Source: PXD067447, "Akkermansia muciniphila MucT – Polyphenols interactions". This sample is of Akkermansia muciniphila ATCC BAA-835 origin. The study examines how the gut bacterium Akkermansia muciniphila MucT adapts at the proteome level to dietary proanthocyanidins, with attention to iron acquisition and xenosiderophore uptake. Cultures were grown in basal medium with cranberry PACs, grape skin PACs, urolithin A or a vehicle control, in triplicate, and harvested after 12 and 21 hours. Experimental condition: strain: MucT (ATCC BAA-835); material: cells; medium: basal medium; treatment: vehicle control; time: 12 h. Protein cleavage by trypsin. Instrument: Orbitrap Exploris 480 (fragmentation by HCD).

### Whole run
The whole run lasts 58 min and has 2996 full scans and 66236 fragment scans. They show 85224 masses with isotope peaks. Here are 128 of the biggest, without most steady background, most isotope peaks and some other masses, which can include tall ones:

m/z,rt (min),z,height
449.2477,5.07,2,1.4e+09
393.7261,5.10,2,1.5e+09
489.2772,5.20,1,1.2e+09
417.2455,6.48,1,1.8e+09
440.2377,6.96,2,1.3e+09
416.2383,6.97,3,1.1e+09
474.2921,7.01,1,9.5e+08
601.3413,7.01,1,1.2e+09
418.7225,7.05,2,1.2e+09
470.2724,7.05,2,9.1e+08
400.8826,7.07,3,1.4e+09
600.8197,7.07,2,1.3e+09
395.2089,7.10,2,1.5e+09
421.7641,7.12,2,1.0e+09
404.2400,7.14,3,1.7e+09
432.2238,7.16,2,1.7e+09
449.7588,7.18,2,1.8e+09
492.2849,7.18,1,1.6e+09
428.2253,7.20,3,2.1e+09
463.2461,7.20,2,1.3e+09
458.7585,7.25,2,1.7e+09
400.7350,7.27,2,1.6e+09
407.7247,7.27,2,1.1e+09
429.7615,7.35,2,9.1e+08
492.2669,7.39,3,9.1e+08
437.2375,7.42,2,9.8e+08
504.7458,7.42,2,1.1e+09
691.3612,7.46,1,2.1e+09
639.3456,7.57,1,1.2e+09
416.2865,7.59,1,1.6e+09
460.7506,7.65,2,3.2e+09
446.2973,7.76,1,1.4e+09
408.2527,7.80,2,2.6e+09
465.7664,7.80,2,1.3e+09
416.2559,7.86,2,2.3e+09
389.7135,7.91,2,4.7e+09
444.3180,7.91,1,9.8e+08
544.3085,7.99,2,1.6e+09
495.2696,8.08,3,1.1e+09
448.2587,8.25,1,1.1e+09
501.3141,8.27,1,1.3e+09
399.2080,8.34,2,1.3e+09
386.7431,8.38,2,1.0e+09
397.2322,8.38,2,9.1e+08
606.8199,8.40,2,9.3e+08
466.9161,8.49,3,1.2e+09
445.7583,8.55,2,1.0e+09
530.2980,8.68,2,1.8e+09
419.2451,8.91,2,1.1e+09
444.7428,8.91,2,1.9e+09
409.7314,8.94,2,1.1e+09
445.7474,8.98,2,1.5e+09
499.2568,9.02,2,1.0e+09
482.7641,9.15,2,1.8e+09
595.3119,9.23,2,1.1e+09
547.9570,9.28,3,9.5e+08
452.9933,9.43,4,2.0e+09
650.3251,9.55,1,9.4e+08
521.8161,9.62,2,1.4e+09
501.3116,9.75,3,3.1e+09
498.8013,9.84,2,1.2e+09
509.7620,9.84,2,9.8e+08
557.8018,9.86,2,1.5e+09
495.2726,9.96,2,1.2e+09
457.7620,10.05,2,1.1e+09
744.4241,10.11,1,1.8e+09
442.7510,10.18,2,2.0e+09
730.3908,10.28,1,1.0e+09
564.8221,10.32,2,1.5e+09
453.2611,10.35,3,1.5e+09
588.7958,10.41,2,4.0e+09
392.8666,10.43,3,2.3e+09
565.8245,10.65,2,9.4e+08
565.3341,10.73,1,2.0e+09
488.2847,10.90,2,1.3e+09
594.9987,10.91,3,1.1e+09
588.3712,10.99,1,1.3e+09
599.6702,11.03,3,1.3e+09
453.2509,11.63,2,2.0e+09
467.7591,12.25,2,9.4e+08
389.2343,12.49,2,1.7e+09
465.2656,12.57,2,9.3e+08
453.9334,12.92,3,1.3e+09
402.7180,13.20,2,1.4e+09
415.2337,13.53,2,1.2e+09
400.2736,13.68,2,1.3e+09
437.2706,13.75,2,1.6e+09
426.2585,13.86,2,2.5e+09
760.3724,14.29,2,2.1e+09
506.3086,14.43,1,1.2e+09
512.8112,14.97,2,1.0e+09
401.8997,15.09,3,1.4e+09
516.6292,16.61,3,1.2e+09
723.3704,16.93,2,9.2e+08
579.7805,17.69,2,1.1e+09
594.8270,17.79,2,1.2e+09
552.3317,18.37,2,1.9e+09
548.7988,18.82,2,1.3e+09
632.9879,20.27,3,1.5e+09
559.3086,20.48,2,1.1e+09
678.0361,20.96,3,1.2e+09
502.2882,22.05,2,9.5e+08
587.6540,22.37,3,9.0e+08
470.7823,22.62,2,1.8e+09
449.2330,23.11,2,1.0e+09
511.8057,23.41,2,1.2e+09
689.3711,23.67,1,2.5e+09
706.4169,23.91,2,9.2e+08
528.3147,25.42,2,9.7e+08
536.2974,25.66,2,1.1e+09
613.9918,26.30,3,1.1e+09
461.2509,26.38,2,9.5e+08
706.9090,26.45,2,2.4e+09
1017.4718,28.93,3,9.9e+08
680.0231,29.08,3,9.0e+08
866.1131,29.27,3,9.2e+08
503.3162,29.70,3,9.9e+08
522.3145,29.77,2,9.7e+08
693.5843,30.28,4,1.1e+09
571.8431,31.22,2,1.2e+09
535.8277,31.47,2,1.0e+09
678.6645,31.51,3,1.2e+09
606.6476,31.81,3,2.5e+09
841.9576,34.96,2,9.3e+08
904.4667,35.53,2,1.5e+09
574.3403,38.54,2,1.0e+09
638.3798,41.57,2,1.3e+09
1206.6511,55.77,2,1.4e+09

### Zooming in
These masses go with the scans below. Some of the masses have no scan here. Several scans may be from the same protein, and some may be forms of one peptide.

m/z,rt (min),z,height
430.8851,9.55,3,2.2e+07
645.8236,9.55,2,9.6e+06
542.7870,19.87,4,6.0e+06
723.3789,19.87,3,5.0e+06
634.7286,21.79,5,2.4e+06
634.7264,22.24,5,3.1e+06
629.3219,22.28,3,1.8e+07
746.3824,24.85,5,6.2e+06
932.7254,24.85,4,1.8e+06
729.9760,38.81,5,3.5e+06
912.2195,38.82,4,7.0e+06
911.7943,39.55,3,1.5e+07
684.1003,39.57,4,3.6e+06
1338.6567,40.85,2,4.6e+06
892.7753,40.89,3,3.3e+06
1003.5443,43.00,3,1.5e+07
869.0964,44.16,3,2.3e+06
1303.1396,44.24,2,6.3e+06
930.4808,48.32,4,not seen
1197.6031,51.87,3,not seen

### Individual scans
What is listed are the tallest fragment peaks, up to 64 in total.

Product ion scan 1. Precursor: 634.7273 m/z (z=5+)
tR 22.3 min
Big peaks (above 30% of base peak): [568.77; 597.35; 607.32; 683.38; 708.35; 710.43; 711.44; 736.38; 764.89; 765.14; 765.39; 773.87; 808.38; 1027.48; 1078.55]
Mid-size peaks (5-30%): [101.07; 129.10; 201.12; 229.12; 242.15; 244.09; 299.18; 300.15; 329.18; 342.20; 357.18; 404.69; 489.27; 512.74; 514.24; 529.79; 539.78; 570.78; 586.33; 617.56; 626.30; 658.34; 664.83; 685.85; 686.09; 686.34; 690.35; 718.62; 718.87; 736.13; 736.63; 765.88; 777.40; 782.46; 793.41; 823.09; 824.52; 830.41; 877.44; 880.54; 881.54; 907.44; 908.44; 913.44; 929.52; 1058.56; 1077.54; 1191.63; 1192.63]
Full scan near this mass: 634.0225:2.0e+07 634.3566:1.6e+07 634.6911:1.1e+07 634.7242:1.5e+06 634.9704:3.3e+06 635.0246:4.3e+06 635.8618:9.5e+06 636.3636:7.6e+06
Proposed peptides: {"LDALQYHSQPRPGKVETLPCKPC[Propionamide]FSQR": "outside chance, 35%", "anything else": "favoured, 65%"}
Matched peaks:
| m/z | ion |
|---|---|
| 101.07 | imm Q |
| 201.12 | a2 |
| 229.12 | b2 |
| 300.15 | b3 |
| 404.69 | y6^2 |
| 568.77 | y9^2 |
| 607.32 | b16^3 |
| 808.38 | y6 |

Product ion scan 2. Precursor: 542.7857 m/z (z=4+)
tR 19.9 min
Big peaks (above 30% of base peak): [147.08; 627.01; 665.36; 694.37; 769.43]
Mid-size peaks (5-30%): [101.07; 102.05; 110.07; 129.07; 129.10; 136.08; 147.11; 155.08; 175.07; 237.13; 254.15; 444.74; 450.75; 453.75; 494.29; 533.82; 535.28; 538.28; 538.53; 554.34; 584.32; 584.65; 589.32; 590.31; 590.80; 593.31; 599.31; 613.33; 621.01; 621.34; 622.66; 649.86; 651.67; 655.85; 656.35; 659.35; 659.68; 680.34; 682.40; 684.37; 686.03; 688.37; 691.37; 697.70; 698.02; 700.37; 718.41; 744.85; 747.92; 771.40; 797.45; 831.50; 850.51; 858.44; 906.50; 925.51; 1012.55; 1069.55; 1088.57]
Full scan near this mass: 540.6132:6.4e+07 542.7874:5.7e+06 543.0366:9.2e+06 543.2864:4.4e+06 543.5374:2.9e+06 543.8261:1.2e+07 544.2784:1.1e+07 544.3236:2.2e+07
Proposed peptides: {"SSDIRLDALQYHSQPRPGK": "secure, 99%"}
Matched peaks:
| m/z | ion |
|---|---|
| 101.07 | imm Q |
| 110.07 | imm H |
| 129.10 | y1-H2O |
| 136.08 | imm Y |
| 147.08 | a2 |
| 147.11 | y1 |
| 155.08 | internal PG |
| 175.07 | b2 |
| 444.74 | y8-H2O^2 |
| 453.75 | y8^2 |
| 535.28 | y9^2 |
| 538.28 | parent-H2O^4 |
| 538.53 | parent-NH3^4 |
| 554.34 | y5 |
| 589.32 | y15^3 |
| 590.31 | y10-H2O^2 |
| 590.80 | y10-NH3^2 |
| 599.31 | y10^2 |
| 627.01 | y16^3 |
| 655.85 | y11^2 |
| 656.35 | y11^2 iso1 |
| 665.36 | y17^3 |
| 682.40 | y6 |
| 691.37 | y12^2 |
| 694.37 | y18^3 |
| 769.43 | y7 |
| 858.44 | b8 |
| 906.50 | y8 |
| 1069.55 | y9 |

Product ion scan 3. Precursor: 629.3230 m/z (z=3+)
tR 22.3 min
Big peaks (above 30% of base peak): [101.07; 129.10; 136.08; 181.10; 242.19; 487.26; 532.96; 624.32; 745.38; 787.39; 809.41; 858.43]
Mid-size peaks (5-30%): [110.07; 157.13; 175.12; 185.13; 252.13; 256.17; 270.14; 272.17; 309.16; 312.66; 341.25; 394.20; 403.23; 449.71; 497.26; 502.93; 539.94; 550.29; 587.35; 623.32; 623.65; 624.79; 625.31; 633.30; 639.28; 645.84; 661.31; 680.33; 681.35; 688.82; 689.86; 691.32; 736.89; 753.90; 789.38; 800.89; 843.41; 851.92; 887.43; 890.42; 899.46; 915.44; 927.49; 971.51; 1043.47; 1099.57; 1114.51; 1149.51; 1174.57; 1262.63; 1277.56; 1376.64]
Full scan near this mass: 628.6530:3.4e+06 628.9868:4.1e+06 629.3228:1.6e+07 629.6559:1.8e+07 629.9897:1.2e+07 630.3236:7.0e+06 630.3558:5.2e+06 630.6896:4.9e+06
Relative to scan 2, the neutral mass is about 282.17 Da lighter. Shared peaks include that scan's b8. Shifted by that mass, divided by the ion's charge: scan 2's y5 to 272.17 (y2 here), y7 to 487.26 (y4 here), y8 to 624.32 (y5 here), y8^2 to 312.66 (y5^2 here), y16^3 to 532.96 (y13^3 here).
Proposed peptides: {"SSDIRLDALQYHSQPR": "secure, 99%"}
Matched peaks:
| m/z | ion |
|---|---|
| 101.07 | imm Q |
| 110.07 | imm H |
| 136.08 | imm Y |
| 175.12 | y1 |
| 272.17 | y2 |
| 312.66 | y5^2 |
| 394.20 | b7^2 |
| 449.71 | y7-NH3^2 |
| 487.26 | y4 |
| 532.96 | y13^3 |
| 550.29 | b10^2 |
| 623.32 | parent-H2O^3 |
| 623.65 | parent-H2O^3 iso1 |
| 624.32 | y5 |
| 787.39 | b7 |
| 858.43 | b8 |
| 915.44 | y7 |
| 971.51 | b9 |
| 1099.57 | b10 |
| 1262.63 | b11 |

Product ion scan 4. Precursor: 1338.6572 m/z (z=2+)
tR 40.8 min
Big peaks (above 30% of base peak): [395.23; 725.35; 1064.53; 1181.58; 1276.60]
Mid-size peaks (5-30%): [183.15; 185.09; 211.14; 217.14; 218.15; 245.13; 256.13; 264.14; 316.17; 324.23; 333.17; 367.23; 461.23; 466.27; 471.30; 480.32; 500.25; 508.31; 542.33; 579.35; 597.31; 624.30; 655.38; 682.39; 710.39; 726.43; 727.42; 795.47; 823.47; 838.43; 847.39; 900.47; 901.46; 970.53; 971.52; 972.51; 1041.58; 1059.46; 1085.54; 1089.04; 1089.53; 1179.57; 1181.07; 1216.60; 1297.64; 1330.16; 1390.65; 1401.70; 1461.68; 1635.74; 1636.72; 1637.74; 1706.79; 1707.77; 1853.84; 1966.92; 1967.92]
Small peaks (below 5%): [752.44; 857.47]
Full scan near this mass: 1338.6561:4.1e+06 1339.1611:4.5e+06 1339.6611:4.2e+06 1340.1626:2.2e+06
Proposed peptides: {"LMAPSPIIFAC[Propionamide]ANPDPEITYQDAK": "probable, 90%"}
Matched peaks:
| m/z | ion |
|---|---|
| 183.15 | internal PI-CO |
| 185.09 | internal PS |
| 211.14 | internal PI |
| 217.14 | a2 |
| 218.15 | y2 |
| 245.13 | b2 |
| 256.13 | internal APS |
| 316.17 | b3 |
| 324.23 | internal PII |
| 333.17 | y3 |
| 395.23 | internal PSPI |
| 461.23 | y4 |
| 471.30 | internal PIIF |
| 500.25 | b5 |
| 508.31 | internal PSPII |
| 542.33 | internal PIIFA |
| 597.31 | b6 |
| 624.30 | y5 |
| 655.38 | internal PSPIIF |
| 682.39 | a7 |
| 710.39 | b7 |
| 725.35 | y6 |
| 823.47 | b8 |
| 838.43 | y7 |
| 970.53 | b9 |
| 1041.58 | b10 |
| 1064.53 | y9 |
| 1089.04 | y19^2 |
| 1179.57 | y10 |
| 1181.07 | y21^2 |
| 1181.58 | y21^2 iso1 |
| 1216.60 | y22^2 |
| 1276.60 | y11 |
| 1390.65 | y12 |
| 1461.68 | y13 |
| 1635.74 | y14 |
| 1853.84 | y16 |
| 1966.92 | y17 |
| 1967.92 | y17 iso1 |

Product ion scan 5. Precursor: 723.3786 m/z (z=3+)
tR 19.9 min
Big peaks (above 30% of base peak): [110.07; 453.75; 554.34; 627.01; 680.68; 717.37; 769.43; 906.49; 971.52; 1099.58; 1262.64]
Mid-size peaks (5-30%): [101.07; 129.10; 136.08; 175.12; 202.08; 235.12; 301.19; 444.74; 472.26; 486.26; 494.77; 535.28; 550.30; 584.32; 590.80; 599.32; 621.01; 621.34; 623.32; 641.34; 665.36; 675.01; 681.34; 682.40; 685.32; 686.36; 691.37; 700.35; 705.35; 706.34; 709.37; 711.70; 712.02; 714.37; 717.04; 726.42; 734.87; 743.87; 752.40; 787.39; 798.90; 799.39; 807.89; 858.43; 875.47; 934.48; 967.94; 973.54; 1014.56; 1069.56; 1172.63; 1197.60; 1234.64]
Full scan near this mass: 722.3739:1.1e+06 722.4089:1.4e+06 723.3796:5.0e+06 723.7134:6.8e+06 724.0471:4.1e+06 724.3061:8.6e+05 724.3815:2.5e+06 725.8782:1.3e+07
Same neutral mass as scan 2, at another charge and at about the same time. Shared peaks include scan 2's y6, y7, y8, y8^2, y9, y9^2, y12^2 and y16^3.
Proposed peptides: {"SSDIRLDALQYHSQPRPGK": "secure, 99%"}
Matched peaks:
| m/z | ion |
|---|---|
| 101.07 | imm Q |
| 110.07 | imm H |
| 129.10 | y1-H2O |
| 136.08 | imm Y |
| 301.19 | y3 |
| 444.74 | y8-H2O^2 |
| 453.75 | y8^2 |
| 486.26 | b9^2 |
| 535.28 | y9^2 |
| 550.30 | b10^2 |
| 554.34 | y5 |
| 590.80 | y10-NH3^2 |
| 627.01 | y16^3 |
| 682.40 | y6 |
| 691.37 | y12^2 |
| 700.35 | b12^2 |
| 717.37 | parent-H2O^3 |
| 734.87 | b13-H2O^2 |
| 743.87 | b13^2 |
| 752.40 | y7-NH3 |
| 769.43 | y7 |
| 787.39 | b7 |
| 798.90 | b14-H2O^2 |
| 799.39 | b14-NH3^2 |
| 807.89 | b14^2 |
| 858.43 | b8 |
| 906.49 | y8 |
| 934.48 | b16^2 |
| 971.52 | b9 |
| 1069.56 | y9 |
| 1099.58 | b10 |
| 1197.60 | y10 |
| 1234.64 | a11 |
| 1262.64 | b11 |

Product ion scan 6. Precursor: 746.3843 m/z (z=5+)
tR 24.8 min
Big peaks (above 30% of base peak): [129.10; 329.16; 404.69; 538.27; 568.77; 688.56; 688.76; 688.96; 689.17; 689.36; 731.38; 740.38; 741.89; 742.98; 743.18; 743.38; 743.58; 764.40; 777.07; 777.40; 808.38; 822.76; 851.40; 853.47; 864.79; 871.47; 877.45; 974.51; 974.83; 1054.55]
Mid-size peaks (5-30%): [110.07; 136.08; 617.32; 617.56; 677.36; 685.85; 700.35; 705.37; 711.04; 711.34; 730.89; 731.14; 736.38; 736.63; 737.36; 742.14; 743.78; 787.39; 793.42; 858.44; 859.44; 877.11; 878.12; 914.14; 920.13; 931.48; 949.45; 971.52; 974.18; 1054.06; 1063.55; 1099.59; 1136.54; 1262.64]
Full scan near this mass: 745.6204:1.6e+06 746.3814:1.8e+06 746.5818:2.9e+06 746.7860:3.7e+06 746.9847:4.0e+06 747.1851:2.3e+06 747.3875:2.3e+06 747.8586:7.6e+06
Proposed peptides: {"SSDIRLDALQYHSQPRPGKVETLPCKPC[Propionamide]FSQR": "outside chance, 35%", "anything else": "favoured, 65%"}
Matched peaks:
| m/z | ion |
|---|---|
| 110.07 | imm H |
| 136.08 | imm Y |
| 329.16 | internal PCK |
| 404.69 | y6^2 |
| 568.77 | y9^2 |
| 688.56 | y29^5 |
| 688.76 | y29^5 iso1 |
| 688.96 | y29^5 iso2 |
| 689.17 | y29^5 iso3 |
| 700.35 | b12^2 |
| 705.37 | y18^3 |
| 742.98 | parent-NH3^5 |
| 743.18 | parent-NH3^5 iso1 |
| 743.38 | parent-NH3^5 iso2 |
| 743.58 | parent-NH3^5 iso3 |
| 777.07 | y20^3 |
| 777.40 | y20^3 iso1 |
| 787.39 | b7 |
| 793.42 | b21^3 |
| 808.38 | y6 |
| 822.76 | y21^3 |
| 858.44 | b8 |
| 859.44 | b8 iso1 |
| 864.79 | b23^3 |
| 877.11 | y22^3 |
| 877.45 | y22^3 iso1 |
| 931.48 | b25^3 |
| 971.52 | b9 |
| 974.18 | b26^3 |
| 974.51 | b26^3 iso1 |
| 1099.59 | b10 |
| 1136.54 | y9 |
| 1262.64 | b11 |

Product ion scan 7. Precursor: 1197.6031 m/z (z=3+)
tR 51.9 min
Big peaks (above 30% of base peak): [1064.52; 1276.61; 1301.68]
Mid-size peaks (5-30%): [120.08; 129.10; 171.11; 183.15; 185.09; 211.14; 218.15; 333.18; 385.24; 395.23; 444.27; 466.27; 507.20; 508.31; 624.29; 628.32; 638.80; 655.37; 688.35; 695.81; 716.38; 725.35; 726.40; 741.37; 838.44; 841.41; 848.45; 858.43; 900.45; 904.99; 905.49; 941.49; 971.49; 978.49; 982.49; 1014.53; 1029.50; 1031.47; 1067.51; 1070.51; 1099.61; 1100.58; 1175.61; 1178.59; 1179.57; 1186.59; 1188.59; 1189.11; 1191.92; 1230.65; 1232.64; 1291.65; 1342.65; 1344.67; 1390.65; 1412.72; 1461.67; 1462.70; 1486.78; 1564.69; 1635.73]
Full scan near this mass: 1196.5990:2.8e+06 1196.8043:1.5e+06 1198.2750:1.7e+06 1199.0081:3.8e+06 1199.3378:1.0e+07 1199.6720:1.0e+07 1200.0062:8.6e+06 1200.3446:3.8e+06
Compared with scan 4, this peptide measures about 914.49 Da heavier. Shared peaks include that scan's y5, y6, y7, y9, y10, y11, y12 and y13. Shifted by that mass: scan 4's b3 to 1230.65 (b11 here).
Proposed peptides: {"GLLTQDMVKLMAPSPIIFACANPDPEITYQDAK": "secure, 99%"}
Matched peaks:
| m/z | ion |
|---|---|
| 120.08 | imm F |
| 129.10 | y1-H2O |
| 171.11 | b2 |
| 183.15 | internal PI-CO |
| 185.09 | internal PS |
| 211.14 | internal PI |
| 218.15 | y2 |
| 333.18 | y3 |
| 385.24 | b4 |
| 395.23 | internal PSPI |
| 444.27 | internal KLMA |
| 508.31 | internal PSPII |
| 624.29 | y5 |
| 628.32 | b6 |
| 638.80 | y11^2 |
| 725.35 | y6 |
| 741.37 | b7-H2O |
| 838.44 | y7 |
| 841.41 | b8-NH3 |
| 848.45 | b16^2 |
| 858.43 | b8 |
| 904.99 | b17^2 |
| 1064.52 | y9 |
| 1099.61 | b10 |
| 1178.59 | y32^3 |
| 1179.57 | y10 |
| 1191.92 | parent-NH3^3 |
| 1230.65 | b11 |
| 1276.61 | y11 |
| 1301.68 | b12 |
| 1390.65 | y12 |
| 1461.67 | y13 |
| 1564.69 | y14 |
| 1635.73 | y15 |

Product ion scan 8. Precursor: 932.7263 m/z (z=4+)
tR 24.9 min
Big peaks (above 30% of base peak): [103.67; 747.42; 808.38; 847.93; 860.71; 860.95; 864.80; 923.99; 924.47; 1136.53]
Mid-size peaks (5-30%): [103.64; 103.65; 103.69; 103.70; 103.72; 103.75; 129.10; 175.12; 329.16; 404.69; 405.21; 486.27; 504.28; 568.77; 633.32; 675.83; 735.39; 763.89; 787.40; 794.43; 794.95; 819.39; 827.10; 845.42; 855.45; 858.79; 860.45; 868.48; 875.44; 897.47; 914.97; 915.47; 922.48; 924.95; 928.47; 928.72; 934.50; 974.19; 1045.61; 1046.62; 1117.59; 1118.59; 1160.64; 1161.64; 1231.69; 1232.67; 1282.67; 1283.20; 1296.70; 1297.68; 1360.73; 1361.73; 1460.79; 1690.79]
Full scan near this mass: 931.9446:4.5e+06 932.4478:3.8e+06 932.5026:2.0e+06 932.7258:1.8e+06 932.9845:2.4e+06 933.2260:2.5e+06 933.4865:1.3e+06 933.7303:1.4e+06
Proposed peptides: {"SSDIRLDALQYHSQPRPGKVETLPCKPC[Propionamide]FSQR": "outside chance, 35%", "anything else": "favoured, 65%"}
Matched peaks:
| m/z | ion |
|---|---|
| 175.12 | y1 |
| 329.16 | internal PCK |
| 404.69 | y6^2 |
| 486.27 | b9^2 |
| 568.77 | y9^2 |
| 675.83 | y11^2 |
| 787.40 | b7 |
| 808.38 | y6 |
| 827.10 | b22^3 |
| 845.42 | y14-NH3^2 |
| 860.45 | y29^4 |
| 860.71 | y29^4 iso1 |
| 860.95 | y29^4 iso2 |
| 864.80 | b23^3 |
| 928.47 | parent-NH3^4 |
| 928.72 | parent-NH3^4 iso1 |
| 974.19 | b26^3 |
| 1136.53 | y9 |
| 1296.70 | b23^2 |
| 1460.79 | b26^2 |

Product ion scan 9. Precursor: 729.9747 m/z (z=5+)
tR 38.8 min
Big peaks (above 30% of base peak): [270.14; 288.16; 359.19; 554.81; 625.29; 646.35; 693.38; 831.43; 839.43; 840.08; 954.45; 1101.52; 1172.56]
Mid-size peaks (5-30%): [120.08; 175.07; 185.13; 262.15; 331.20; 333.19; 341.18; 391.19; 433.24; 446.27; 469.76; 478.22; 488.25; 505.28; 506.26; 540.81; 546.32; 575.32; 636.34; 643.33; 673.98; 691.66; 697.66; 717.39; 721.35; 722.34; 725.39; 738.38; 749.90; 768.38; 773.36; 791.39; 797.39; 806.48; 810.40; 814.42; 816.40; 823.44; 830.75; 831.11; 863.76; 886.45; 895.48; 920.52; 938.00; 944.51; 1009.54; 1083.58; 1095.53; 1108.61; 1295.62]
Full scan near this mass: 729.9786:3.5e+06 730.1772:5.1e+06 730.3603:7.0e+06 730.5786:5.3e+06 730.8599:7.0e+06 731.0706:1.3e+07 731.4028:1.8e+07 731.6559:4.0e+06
Proposed peptides: {"LREEMNIPVFHDDQHGTAVISGAALLNAAELTGR": "secure, 99%"}
Matched peaks:
| m/z | ion |
|---|---|
| 120.08 | imm F |
| 288.16 | y5^2 |
| 333.19 | y3 |
| 359.19 | y7^2 |
| 446.27 | y4 |
| 575.32 | y5 |
| 646.35 | y6 |
| 673.98 | b17^3 |
| 697.66 | b18^3 |
| 717.39 | y7 |
| 768.38 | b20^3 |
| 773.36 | b6 |
| 797.39 | b21^3 |
| 814.42 | y8-NH3 |
| 816.40 | b22^3 |
| 831.43 | y8 |
| 840.08 | b23^3 |
| 863.76 | b24^3 |
| 886.45 | b7 |
| 944.51 | y9 |
| 1095.53 | b19^2 |
Probably co-isolated: SSLAFDTLFSESR [z=2] - b2 175.07, y2 262.15, y3 391.19, b5 506.26, y5 625.29, y6 738.38, y7 839.43, y8 954.45, y9 1101.52, y10 1172.56

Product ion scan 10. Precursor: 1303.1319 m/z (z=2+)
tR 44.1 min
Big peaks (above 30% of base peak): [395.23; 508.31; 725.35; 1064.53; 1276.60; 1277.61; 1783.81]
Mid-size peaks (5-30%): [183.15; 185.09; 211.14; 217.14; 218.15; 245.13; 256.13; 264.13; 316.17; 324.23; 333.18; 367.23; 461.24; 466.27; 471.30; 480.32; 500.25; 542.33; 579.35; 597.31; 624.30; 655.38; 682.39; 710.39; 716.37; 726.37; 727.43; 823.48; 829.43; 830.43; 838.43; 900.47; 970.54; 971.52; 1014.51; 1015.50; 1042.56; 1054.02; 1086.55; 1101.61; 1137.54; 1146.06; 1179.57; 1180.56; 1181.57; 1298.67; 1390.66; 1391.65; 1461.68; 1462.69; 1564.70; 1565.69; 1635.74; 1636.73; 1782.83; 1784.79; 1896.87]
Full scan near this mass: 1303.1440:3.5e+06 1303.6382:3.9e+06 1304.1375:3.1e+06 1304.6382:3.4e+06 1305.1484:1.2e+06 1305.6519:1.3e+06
Against scan 4, this peptide measures about 71.05 Da lighter. The peaks in common include that scan's y5, y6, y7, y9, y10, y11, y12 and y13. Shifted by that mass: that scan's y14 to 1564.70.
Proposed peptides: {"LMAPSPIIFACANPDPEITYQDAK": "probable, 90%"}
Matched peaks:
| m/z | ion |
|---|---|
| 183.15 | internal PI-CO |
| 185.09 | internal PS |
| 211.14 | internal PI |
| 217.14 | a2 |
| 218.15 | y2 |
| 245.13 | b2 |
| 256.13 | internal APS |
| 316.17 | b3 |
| 324.23 | internal PII |
| 333.18 | y3 |
| 395.23 | internal PSPI |
| 461.24 | y4 |
| 471.30 | internal PIIF |
| 500.25 | b5 |
| 508.31 | internal PSPII |
| 597.31 | b6 |
| 624.30 | y5 |
| 655.38 | internal PSPIIF |
| 682.39 | a7 |
| 710.39 | b7 |
| 725.35 | y6 |
| 823.48 | b8 |
| 838.43 | y7 |
| 970.54 | b9 |
| 1064.53 | y9 |
| 1179.57 | y10 |
| 1276.60 | y11 |
| 1277.61 | y11 iso1 |
| 1390.66 | y12 |
| 1391.65 | y12 iso1 |
| 1461.68 | y13 |
| 1462.69 | y13 iso1 |
| 1564.70 | y14 |
| 1635.74 | y15 |
| 1636.73 | y15 iso1 |

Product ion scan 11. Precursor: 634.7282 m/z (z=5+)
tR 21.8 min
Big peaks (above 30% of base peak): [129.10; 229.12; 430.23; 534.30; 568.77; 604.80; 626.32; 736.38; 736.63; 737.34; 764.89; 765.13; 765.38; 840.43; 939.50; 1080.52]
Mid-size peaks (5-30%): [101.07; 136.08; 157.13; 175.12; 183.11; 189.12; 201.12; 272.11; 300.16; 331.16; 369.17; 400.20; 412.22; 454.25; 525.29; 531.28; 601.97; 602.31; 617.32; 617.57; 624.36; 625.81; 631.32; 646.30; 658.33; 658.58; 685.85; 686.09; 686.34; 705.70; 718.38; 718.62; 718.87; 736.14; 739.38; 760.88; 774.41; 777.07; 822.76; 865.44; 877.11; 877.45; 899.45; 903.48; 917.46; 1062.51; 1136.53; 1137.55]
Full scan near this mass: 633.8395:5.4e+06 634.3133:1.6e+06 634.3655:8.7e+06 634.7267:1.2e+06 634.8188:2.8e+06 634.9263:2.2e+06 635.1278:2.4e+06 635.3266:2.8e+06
Proposed peptides: {"LDALQYHSQPRPGKVETLPC[Propionamide]KPCFSQR": "uncertain, 40%", "anything else": "uncertain, 60%"}
Matched peaks:
| m/z | ion |
|---|---|
| 101.07 | imm Q |
| 136.08 | imm Y |
| 175.12 | y1 |
| 201.12 | a2 |
| 229.12 | b2 |
| 300.16 | b3 |
| 369.17 | y6^2 |
| 400.20 | internal PC[Propionamide]K |
| 531.28 | b14^3 |
| 568.77 | y9^2 |
| 631.32 | parent-NH3^5 |
| 737.34 | y6 |
| 777.07 | y20^3 |
| 822.76 | y21^3 |
| 865.44 | y7 |
| 877.11 | y22^3 |
| 877.45 | y22^3 iso1 |
| 1136.53 | y9 |

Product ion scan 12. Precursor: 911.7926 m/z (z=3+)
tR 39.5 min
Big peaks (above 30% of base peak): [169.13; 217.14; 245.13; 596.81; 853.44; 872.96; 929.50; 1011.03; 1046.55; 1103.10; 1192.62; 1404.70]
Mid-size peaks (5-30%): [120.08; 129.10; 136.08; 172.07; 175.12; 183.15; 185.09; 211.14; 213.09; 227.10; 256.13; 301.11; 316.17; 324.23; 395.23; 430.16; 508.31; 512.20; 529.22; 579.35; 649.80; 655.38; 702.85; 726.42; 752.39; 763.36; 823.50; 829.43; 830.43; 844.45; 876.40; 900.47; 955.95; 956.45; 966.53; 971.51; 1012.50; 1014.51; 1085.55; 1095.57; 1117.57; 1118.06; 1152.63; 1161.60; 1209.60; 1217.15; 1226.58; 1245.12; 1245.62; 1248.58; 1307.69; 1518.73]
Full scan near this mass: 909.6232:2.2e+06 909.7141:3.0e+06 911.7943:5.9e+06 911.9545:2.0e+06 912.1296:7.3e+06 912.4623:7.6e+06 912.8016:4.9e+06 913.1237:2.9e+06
Compared with scan 10, the neutral mass is about 128.11 Da heavier. Recurring here: scan 10's b2 and b3. Moved by the same mass: that scan's y5 to 752.39 (y6 here), y6 to 853.44 (y7 here), y7 to 966.53 (y8 here), y9 to 1192.62 (y10 here), y11 to 1404.70 (y12 here).
Proposed peptides: {"LMAPSPIIFACANPDPEITYQDAKK": "secure, 99%"}
Matched peaks:
| m/z | ion |
|---|---|
| 120.08 | imm F |
| 129.10 | y1-H2O |
| 136.08 | imm Y |
| 183.15 | internal PI-CO |
| 185.09 | internal PS |
| 211.14 | internal PI |
| 213.09 | internal PD |
| 217.14 | a2 |
| 227.10 | internal PE |
| 245.13 | b2 |
| 256.13 | internal APS |
| 316.17 | b3 |
| 324.23 | internal PII |
| 395.23 | internal PSPI |
| 508.31 | internal PSPII |
| 596.81 | y10^2 |
| 655.38 | internal PSPIIF |
| 702.85 | y12^2 |
| 752.39 | y6 |
| 853.44 | y7 |
| 955.95 | y17^2 |
| 956.45 | y17^2 iso1 |
| 966.53 | y8 |
| 1012.50 | y18^2 |
| 1095.57 | y9 |
| 1192.62 | y10 |
| 1209.60 | y22^2 |
| 1245.12 | y23^2 |
| 1245.62 | y23^2 iso1 |
| 1404.70 | y12 |
| 1518.73 | y13 |

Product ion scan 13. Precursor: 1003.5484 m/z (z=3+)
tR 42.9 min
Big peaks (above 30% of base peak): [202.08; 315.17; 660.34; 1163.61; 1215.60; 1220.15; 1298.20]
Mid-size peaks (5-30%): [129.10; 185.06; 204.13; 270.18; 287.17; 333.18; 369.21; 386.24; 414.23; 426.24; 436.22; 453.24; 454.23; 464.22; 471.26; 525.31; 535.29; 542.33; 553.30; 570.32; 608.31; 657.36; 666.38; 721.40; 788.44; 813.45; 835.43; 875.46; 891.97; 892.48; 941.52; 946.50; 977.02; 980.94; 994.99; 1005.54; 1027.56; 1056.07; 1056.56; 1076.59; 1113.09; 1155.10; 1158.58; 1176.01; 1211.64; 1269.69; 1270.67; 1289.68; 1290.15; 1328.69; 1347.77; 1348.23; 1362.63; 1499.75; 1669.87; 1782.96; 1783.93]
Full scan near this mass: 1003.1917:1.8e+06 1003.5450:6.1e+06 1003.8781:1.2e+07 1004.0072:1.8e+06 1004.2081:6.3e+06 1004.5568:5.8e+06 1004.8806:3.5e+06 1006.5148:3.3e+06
Proposed peptides: {"SNLVGVITNGTAVLGLGNIGPDASKPVMEGK": "probable, 90%"}
Matched peaks:
| m/z | ion |
|---|---|
| 129.10 | y1-H2O |
| 185.06 | b2-NH3 |
| 202.08 | b2 |
| 204.13 | y2 |
| 270.18 | internal LVG |
| 287.17 | a3 |
| 315.17 | b3 |
| 333.18 | y3 |
| 386.24 | a4 |
| 414.23 | b4 |
| 453.24 | b5-H2O |
| 454.23 | b5-NH3 |
| 464.22 | y4 |
| 471.26 | b5 |
| 542.33 | a6 |
| 553.30 | b6-NH3 |
| 570.32 | b6 |
| 608.31 | y12^2 |
| 660.34 | y6 |
| 666.38 | b7-NH3 |
| 788.44 | y7 |
| 835.43 | y17^2 |
| 875.46 | y8 |
| 891.97 | y18^2 |
| 892.48 | y18^2 iso1 |
| 941.52 | y19^2 |
| 946.50 | y9 |
| 977.02 | y20^2 |
| 1027.56 | y21^2 |
| 1056.07 | y22^2 |
| 1113.09 | y23^2 |
| 1155.10 | y24-NH3^2 |
| 1158.58 | y11 |
| 1163.61 | y24^2 |
| 1211.64 | y25-NH3^2 |
| 1215.60 | y12 |
| 1220.15 | y25^2 |
| 1269.69 | y26^2 |
| 1289.68 | y27-NH3^2 |
| 1298.20 | y27^2 |
| 1328.69 | y13 |
| 1499.75 | y15 |
| 1669.87 | y17 |
| 1782.96 | y18 |

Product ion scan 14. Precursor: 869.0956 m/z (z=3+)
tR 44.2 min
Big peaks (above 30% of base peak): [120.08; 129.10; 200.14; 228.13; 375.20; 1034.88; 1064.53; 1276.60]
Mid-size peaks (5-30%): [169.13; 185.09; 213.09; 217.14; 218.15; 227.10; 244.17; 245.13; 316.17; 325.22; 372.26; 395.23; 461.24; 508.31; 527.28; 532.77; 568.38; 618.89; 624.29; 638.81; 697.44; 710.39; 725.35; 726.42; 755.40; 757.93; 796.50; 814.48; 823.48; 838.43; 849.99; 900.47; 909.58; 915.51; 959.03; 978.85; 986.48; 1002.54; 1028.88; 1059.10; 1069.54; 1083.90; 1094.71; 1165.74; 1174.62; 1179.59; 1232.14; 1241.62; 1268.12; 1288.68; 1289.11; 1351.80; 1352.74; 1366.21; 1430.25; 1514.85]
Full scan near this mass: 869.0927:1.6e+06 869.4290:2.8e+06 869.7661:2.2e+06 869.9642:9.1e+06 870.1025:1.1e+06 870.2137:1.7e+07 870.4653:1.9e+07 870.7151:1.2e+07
Same neutral mass as scan 10, at another charge and at about the same time. Recurring here: that scan's b8, y2, y4, y5, y6, y7, y9 and y11.
Proposed peptides: {"LMAPSPIIFACANPDPEITYQDAK": "probable, 90%"}
Matched peaks:
| m/z | ion |
|---|---|
| 120.08 | imm F |
| 129.10 | y1-H2O |
| 200.14 | y2-H2O |
| 217.14 | a2 |
| 218.15 | y2 |
| 245.13 | b2 |
| 316.17 | b3 |
| 395.23 | internal PSPI |
| 461.24 | y4 |
| 508.31 | internal PSPII |
| 532.77 | y9^2 |
| 624.29 | y5 |
| 638.81 | y11^2 |
| 710.39 | b7 |
| 725.35 | y6 |
| 823.48 | b8 |
| 838.43 | y7 |
| 1064.53 | y9 |
| 1276.60 | y11 |

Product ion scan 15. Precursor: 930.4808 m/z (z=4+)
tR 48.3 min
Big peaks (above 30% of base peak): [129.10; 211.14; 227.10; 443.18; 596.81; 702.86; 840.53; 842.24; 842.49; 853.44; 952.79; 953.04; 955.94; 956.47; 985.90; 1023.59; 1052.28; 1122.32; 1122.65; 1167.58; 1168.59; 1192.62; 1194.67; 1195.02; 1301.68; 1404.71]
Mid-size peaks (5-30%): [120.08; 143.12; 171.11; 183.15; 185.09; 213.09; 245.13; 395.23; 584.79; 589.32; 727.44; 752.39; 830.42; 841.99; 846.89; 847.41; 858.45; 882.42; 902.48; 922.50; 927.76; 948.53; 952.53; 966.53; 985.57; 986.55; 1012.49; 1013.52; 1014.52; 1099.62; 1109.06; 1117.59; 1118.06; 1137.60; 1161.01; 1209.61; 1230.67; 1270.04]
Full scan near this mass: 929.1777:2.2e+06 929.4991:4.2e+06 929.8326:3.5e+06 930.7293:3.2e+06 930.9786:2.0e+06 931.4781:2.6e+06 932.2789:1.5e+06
Compared with scan 7, the neutral mass is about 128.11 Da heavier. The peaks in common include that scan's b2, b8, b10, b11 and b12. Moved by the same mass, divided by the ion's charge: that scan's y5 to 752.39 (y6 here), y6 to 853.44 (y7 here), y9 to 1192.62 (y10 here), y11 to 1404.71 (y12 here), y11^2 to 702.86 (y12^2 here).
Proposed peptides: {"GLLTQDMVKLMAPSPIIFACANPDPEITYQDAKK": "probable, 90%"}
Matched peaks:
| m/z | ion |
|---|---|
| 120.08 | imm F |
| 129.10 | y1-H2O |
| 143.12 | a2 |
| 171.11 | b2 |
| 395.23 | internal PSPI |
| 589.32 | y5 |
| 596.81 | y10^2 |
| 702.86 | y12^2 |
| 752.39 | y6 |
| 830.42 | y23^3 |
| 846.89 | y15^2 |
| 853.44 | y7 |
| 858.45 | b8 |
| 882.42 | y16^2 |
| 948.53 | y8-H2O |
| 955.94 | y17^2 |
| 966.53 | y8 |
| 1012.49 | y18^2 |
| 1099.62 | b10 |
| 1109.06 | y20-NH3^2 |
| 1192.62 | y10 |
| 1209.61 | y22^2 |
| 1230.67 | b11 |
| 1301.68 | b12 |
| 1404.71 | y12 |

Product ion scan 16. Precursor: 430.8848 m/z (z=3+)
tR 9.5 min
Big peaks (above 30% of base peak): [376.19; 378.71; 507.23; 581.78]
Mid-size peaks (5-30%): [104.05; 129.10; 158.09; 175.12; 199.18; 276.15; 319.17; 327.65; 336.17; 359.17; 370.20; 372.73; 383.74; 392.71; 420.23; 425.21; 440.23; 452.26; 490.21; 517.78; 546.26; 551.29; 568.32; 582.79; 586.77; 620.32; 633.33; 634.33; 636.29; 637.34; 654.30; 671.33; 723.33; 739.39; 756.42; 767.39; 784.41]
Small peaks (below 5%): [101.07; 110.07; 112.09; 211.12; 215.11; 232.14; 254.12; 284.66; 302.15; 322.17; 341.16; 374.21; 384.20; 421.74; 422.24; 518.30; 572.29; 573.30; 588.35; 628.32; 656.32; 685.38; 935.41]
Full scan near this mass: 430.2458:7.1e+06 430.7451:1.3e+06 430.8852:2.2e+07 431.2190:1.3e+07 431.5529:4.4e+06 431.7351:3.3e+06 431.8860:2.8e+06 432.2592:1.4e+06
Proposed peptides: {"KARPDCIMGSGR": "secure, 99%"}
Matched peaks:
| m/z | ion |
|---|---|
| 104.05 | imm M |
| 112.09 | imm R-NH3 |
| 158.09 | y1-NH3 |
| 175.12 | y1 |
| 215.11 | y2-NH3 |
| 232.14 | y2 |
| 254.12 | y5^2 |
| 276.15 | b5-NH3^2 |
| 284.66 | b5^2 |
| 302.15 | y3-NH3 |
| 319.17 | y3 |
| 327.65 | b6-NH3^2 |
| 336.17 | b6^2 |
| 359.17 | y4-NH3 |
| 376.19 | y4 |
| 384.20 | b7-NH3^2 |
| 392.71 | b7^2 |
| 425.21 | parent-NH3^3 |
| 440.23 | internal ARPD |
| 490.21 | y5-NH3 |
| 507.23 | y5 |
| 546.26 | y10^2 |
| 551.29 | b5-NH3 |
| 568.32 | b5 |
| 581.78 | y11^2 |
| 620.32 | y6 |
| 654.30 | b6-NH3 |
| 671.33 | b6 |
| 723.33 | y7 |
| 756.42 | a7 |
| 767.39 | b7-NH3 |
| 784.41 | b7 |
| 935.41 | y9 |

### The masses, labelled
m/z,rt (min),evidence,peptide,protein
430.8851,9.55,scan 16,KARPDCIMGSGR,Malate dehydrogenase (Oxaloacetate-decarboxylating) (NADP(+)) (B2UPN7)
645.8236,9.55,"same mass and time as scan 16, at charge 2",KARPDCIMGSGR,Malate dehydrogenase (Oxaloacetate-decarboxylating) (NADP(+)) (B2UPN7)
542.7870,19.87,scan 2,SSDIRLDALQYHSQPRPGK,Malate dehydrogenase (Oxaloacetate-decarboxylating) (NADP(+)) (B2UPN7)
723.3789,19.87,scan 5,SSDIRLDALQYHSQPRPGK,Malate dehydrogenase (Oxaloacetate-decarboxylating) (NADP(+)) (B2UPN7)
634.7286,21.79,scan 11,LDALQYHSQPRPGKVETLPC[Propionamide]KPCFSQR (only a guess),"Malate dehydrogenase (Oxaloacetate-decarboxylating) (NADP(+)) (B2UPN7), if the peptide is right"
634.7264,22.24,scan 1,LDALQYHSQPRPGKVETLPCKPC[Propionamide]FSQR (only a guess),"Malate dehydrogenase (Oxaloacetate-decarboxylating) (NADP(+)) (B2UPN7), if the peptide is right"
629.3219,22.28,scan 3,SSDIRLDALQYHSQPR,Malate dehydrogenase (Oxaloacetate-decarboxylating) (NADP(+)) (B2UPN7)
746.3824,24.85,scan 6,SSDIRLDALQYHSQPRPGKVETLPCKPC[Propionamide]FSQR (only a guess),"Malate dehydrogenase (Oxaloacetate-decarboxylating) (NADP(+)) (B2UPN7), if the peptide is right"
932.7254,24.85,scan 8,SSDIRLDALQYHSQPRPGKVETLPCKPC[Propionamide]FSQR (only a guess),"Malate dehydrogenase (Oxaloacetate-decarboxylating) (NADP(+)) (B2UPN7), if the peptide is right"
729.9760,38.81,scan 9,LREEMNIPVFHDDQHGTAVISGAALLNAAELTGR,Malate dehydrogenase (Oxaloacetate-decarboxylating) (NADP(+)) (B2UPN7)
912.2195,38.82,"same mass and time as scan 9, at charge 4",LREEMNIPVFHDDQHGTAVISGAALLNAAELTGR,Malate dehydrogenase (Oxaloacetate-decarboxylating) (NADP(+)) (B2UPN7)
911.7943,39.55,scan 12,LMAPSPIIFACANPDPEITYQDAKK,Malate dehydrogenase (Oxaloacetate-decarboxylating) (NADP(+)) (B2UPN7)
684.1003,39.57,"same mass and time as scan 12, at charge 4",LMAPSPIIFACANPDPEITYQDAKK,Malate dehydrogenase (Oxaloacetate-decarboxylating) (NADP(+)) (B2UPN7)
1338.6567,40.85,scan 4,LMAPSPIIFAC[Propionamide]ANPDPEITYQDAK,Malate dehydrogenase (Oxaloacetate-decarboxylating) (NADP(+)) (B2UPN7)
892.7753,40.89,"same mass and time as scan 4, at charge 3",LMAPSPIIFAC[Propionamide]ANPDPEITYQDAK,Malate dehydrogenase (Oxaloacetate-decarboxylating) (NADP(+)) (B2UPN7)
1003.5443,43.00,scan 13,SNLVGVITNGTAVLGLGNIGPDASKPVMEGK,Malate dehydrogenase (Oxaloacetate-decarboxylating) (NADP(+)) (B2UPN7)
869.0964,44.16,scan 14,LMAPSPIIFACANPDPEITYQDAK,Malate dehydrogenase (Oxaloacetate-decarboxylating) (NADP(+)) (B2UPN7)
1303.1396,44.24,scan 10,LMAPSPIIFACANPDPEITYQDAK,Malate dehydrogenase (Oxaloacetate-decarboxylating) (NADP(+)) (B2UPN7)
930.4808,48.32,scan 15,GLLTQDMVKLMAPSPIIFACANPDPEITYQDAKK,Malate dehydrogenase (Oxaloacetate-decarboxylating) (NADP(+)) (B2UPN7)
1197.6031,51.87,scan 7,GLLTQDMVKLMAPSPIIFACANPDPEITYQDAK,Malate dehydrogenase (Oxaloacetate-decarboxylating) (NADP(+)) (B2UPN7)

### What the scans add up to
- Scans 2, 3, 4, 5, 7, 9, 10, 12, 13, 14, 15 and 16: 9 peptides of Malate dehydrogenase (Oxaloacetate-decarboxylating) (NADP(+)) (Amuc_2106, B2UPN7). These scans cover residues 2-20, 64-94, 150-183 and 264-308 of its 436 residues. Scans 1, 6, 8 and 11 may belong here too.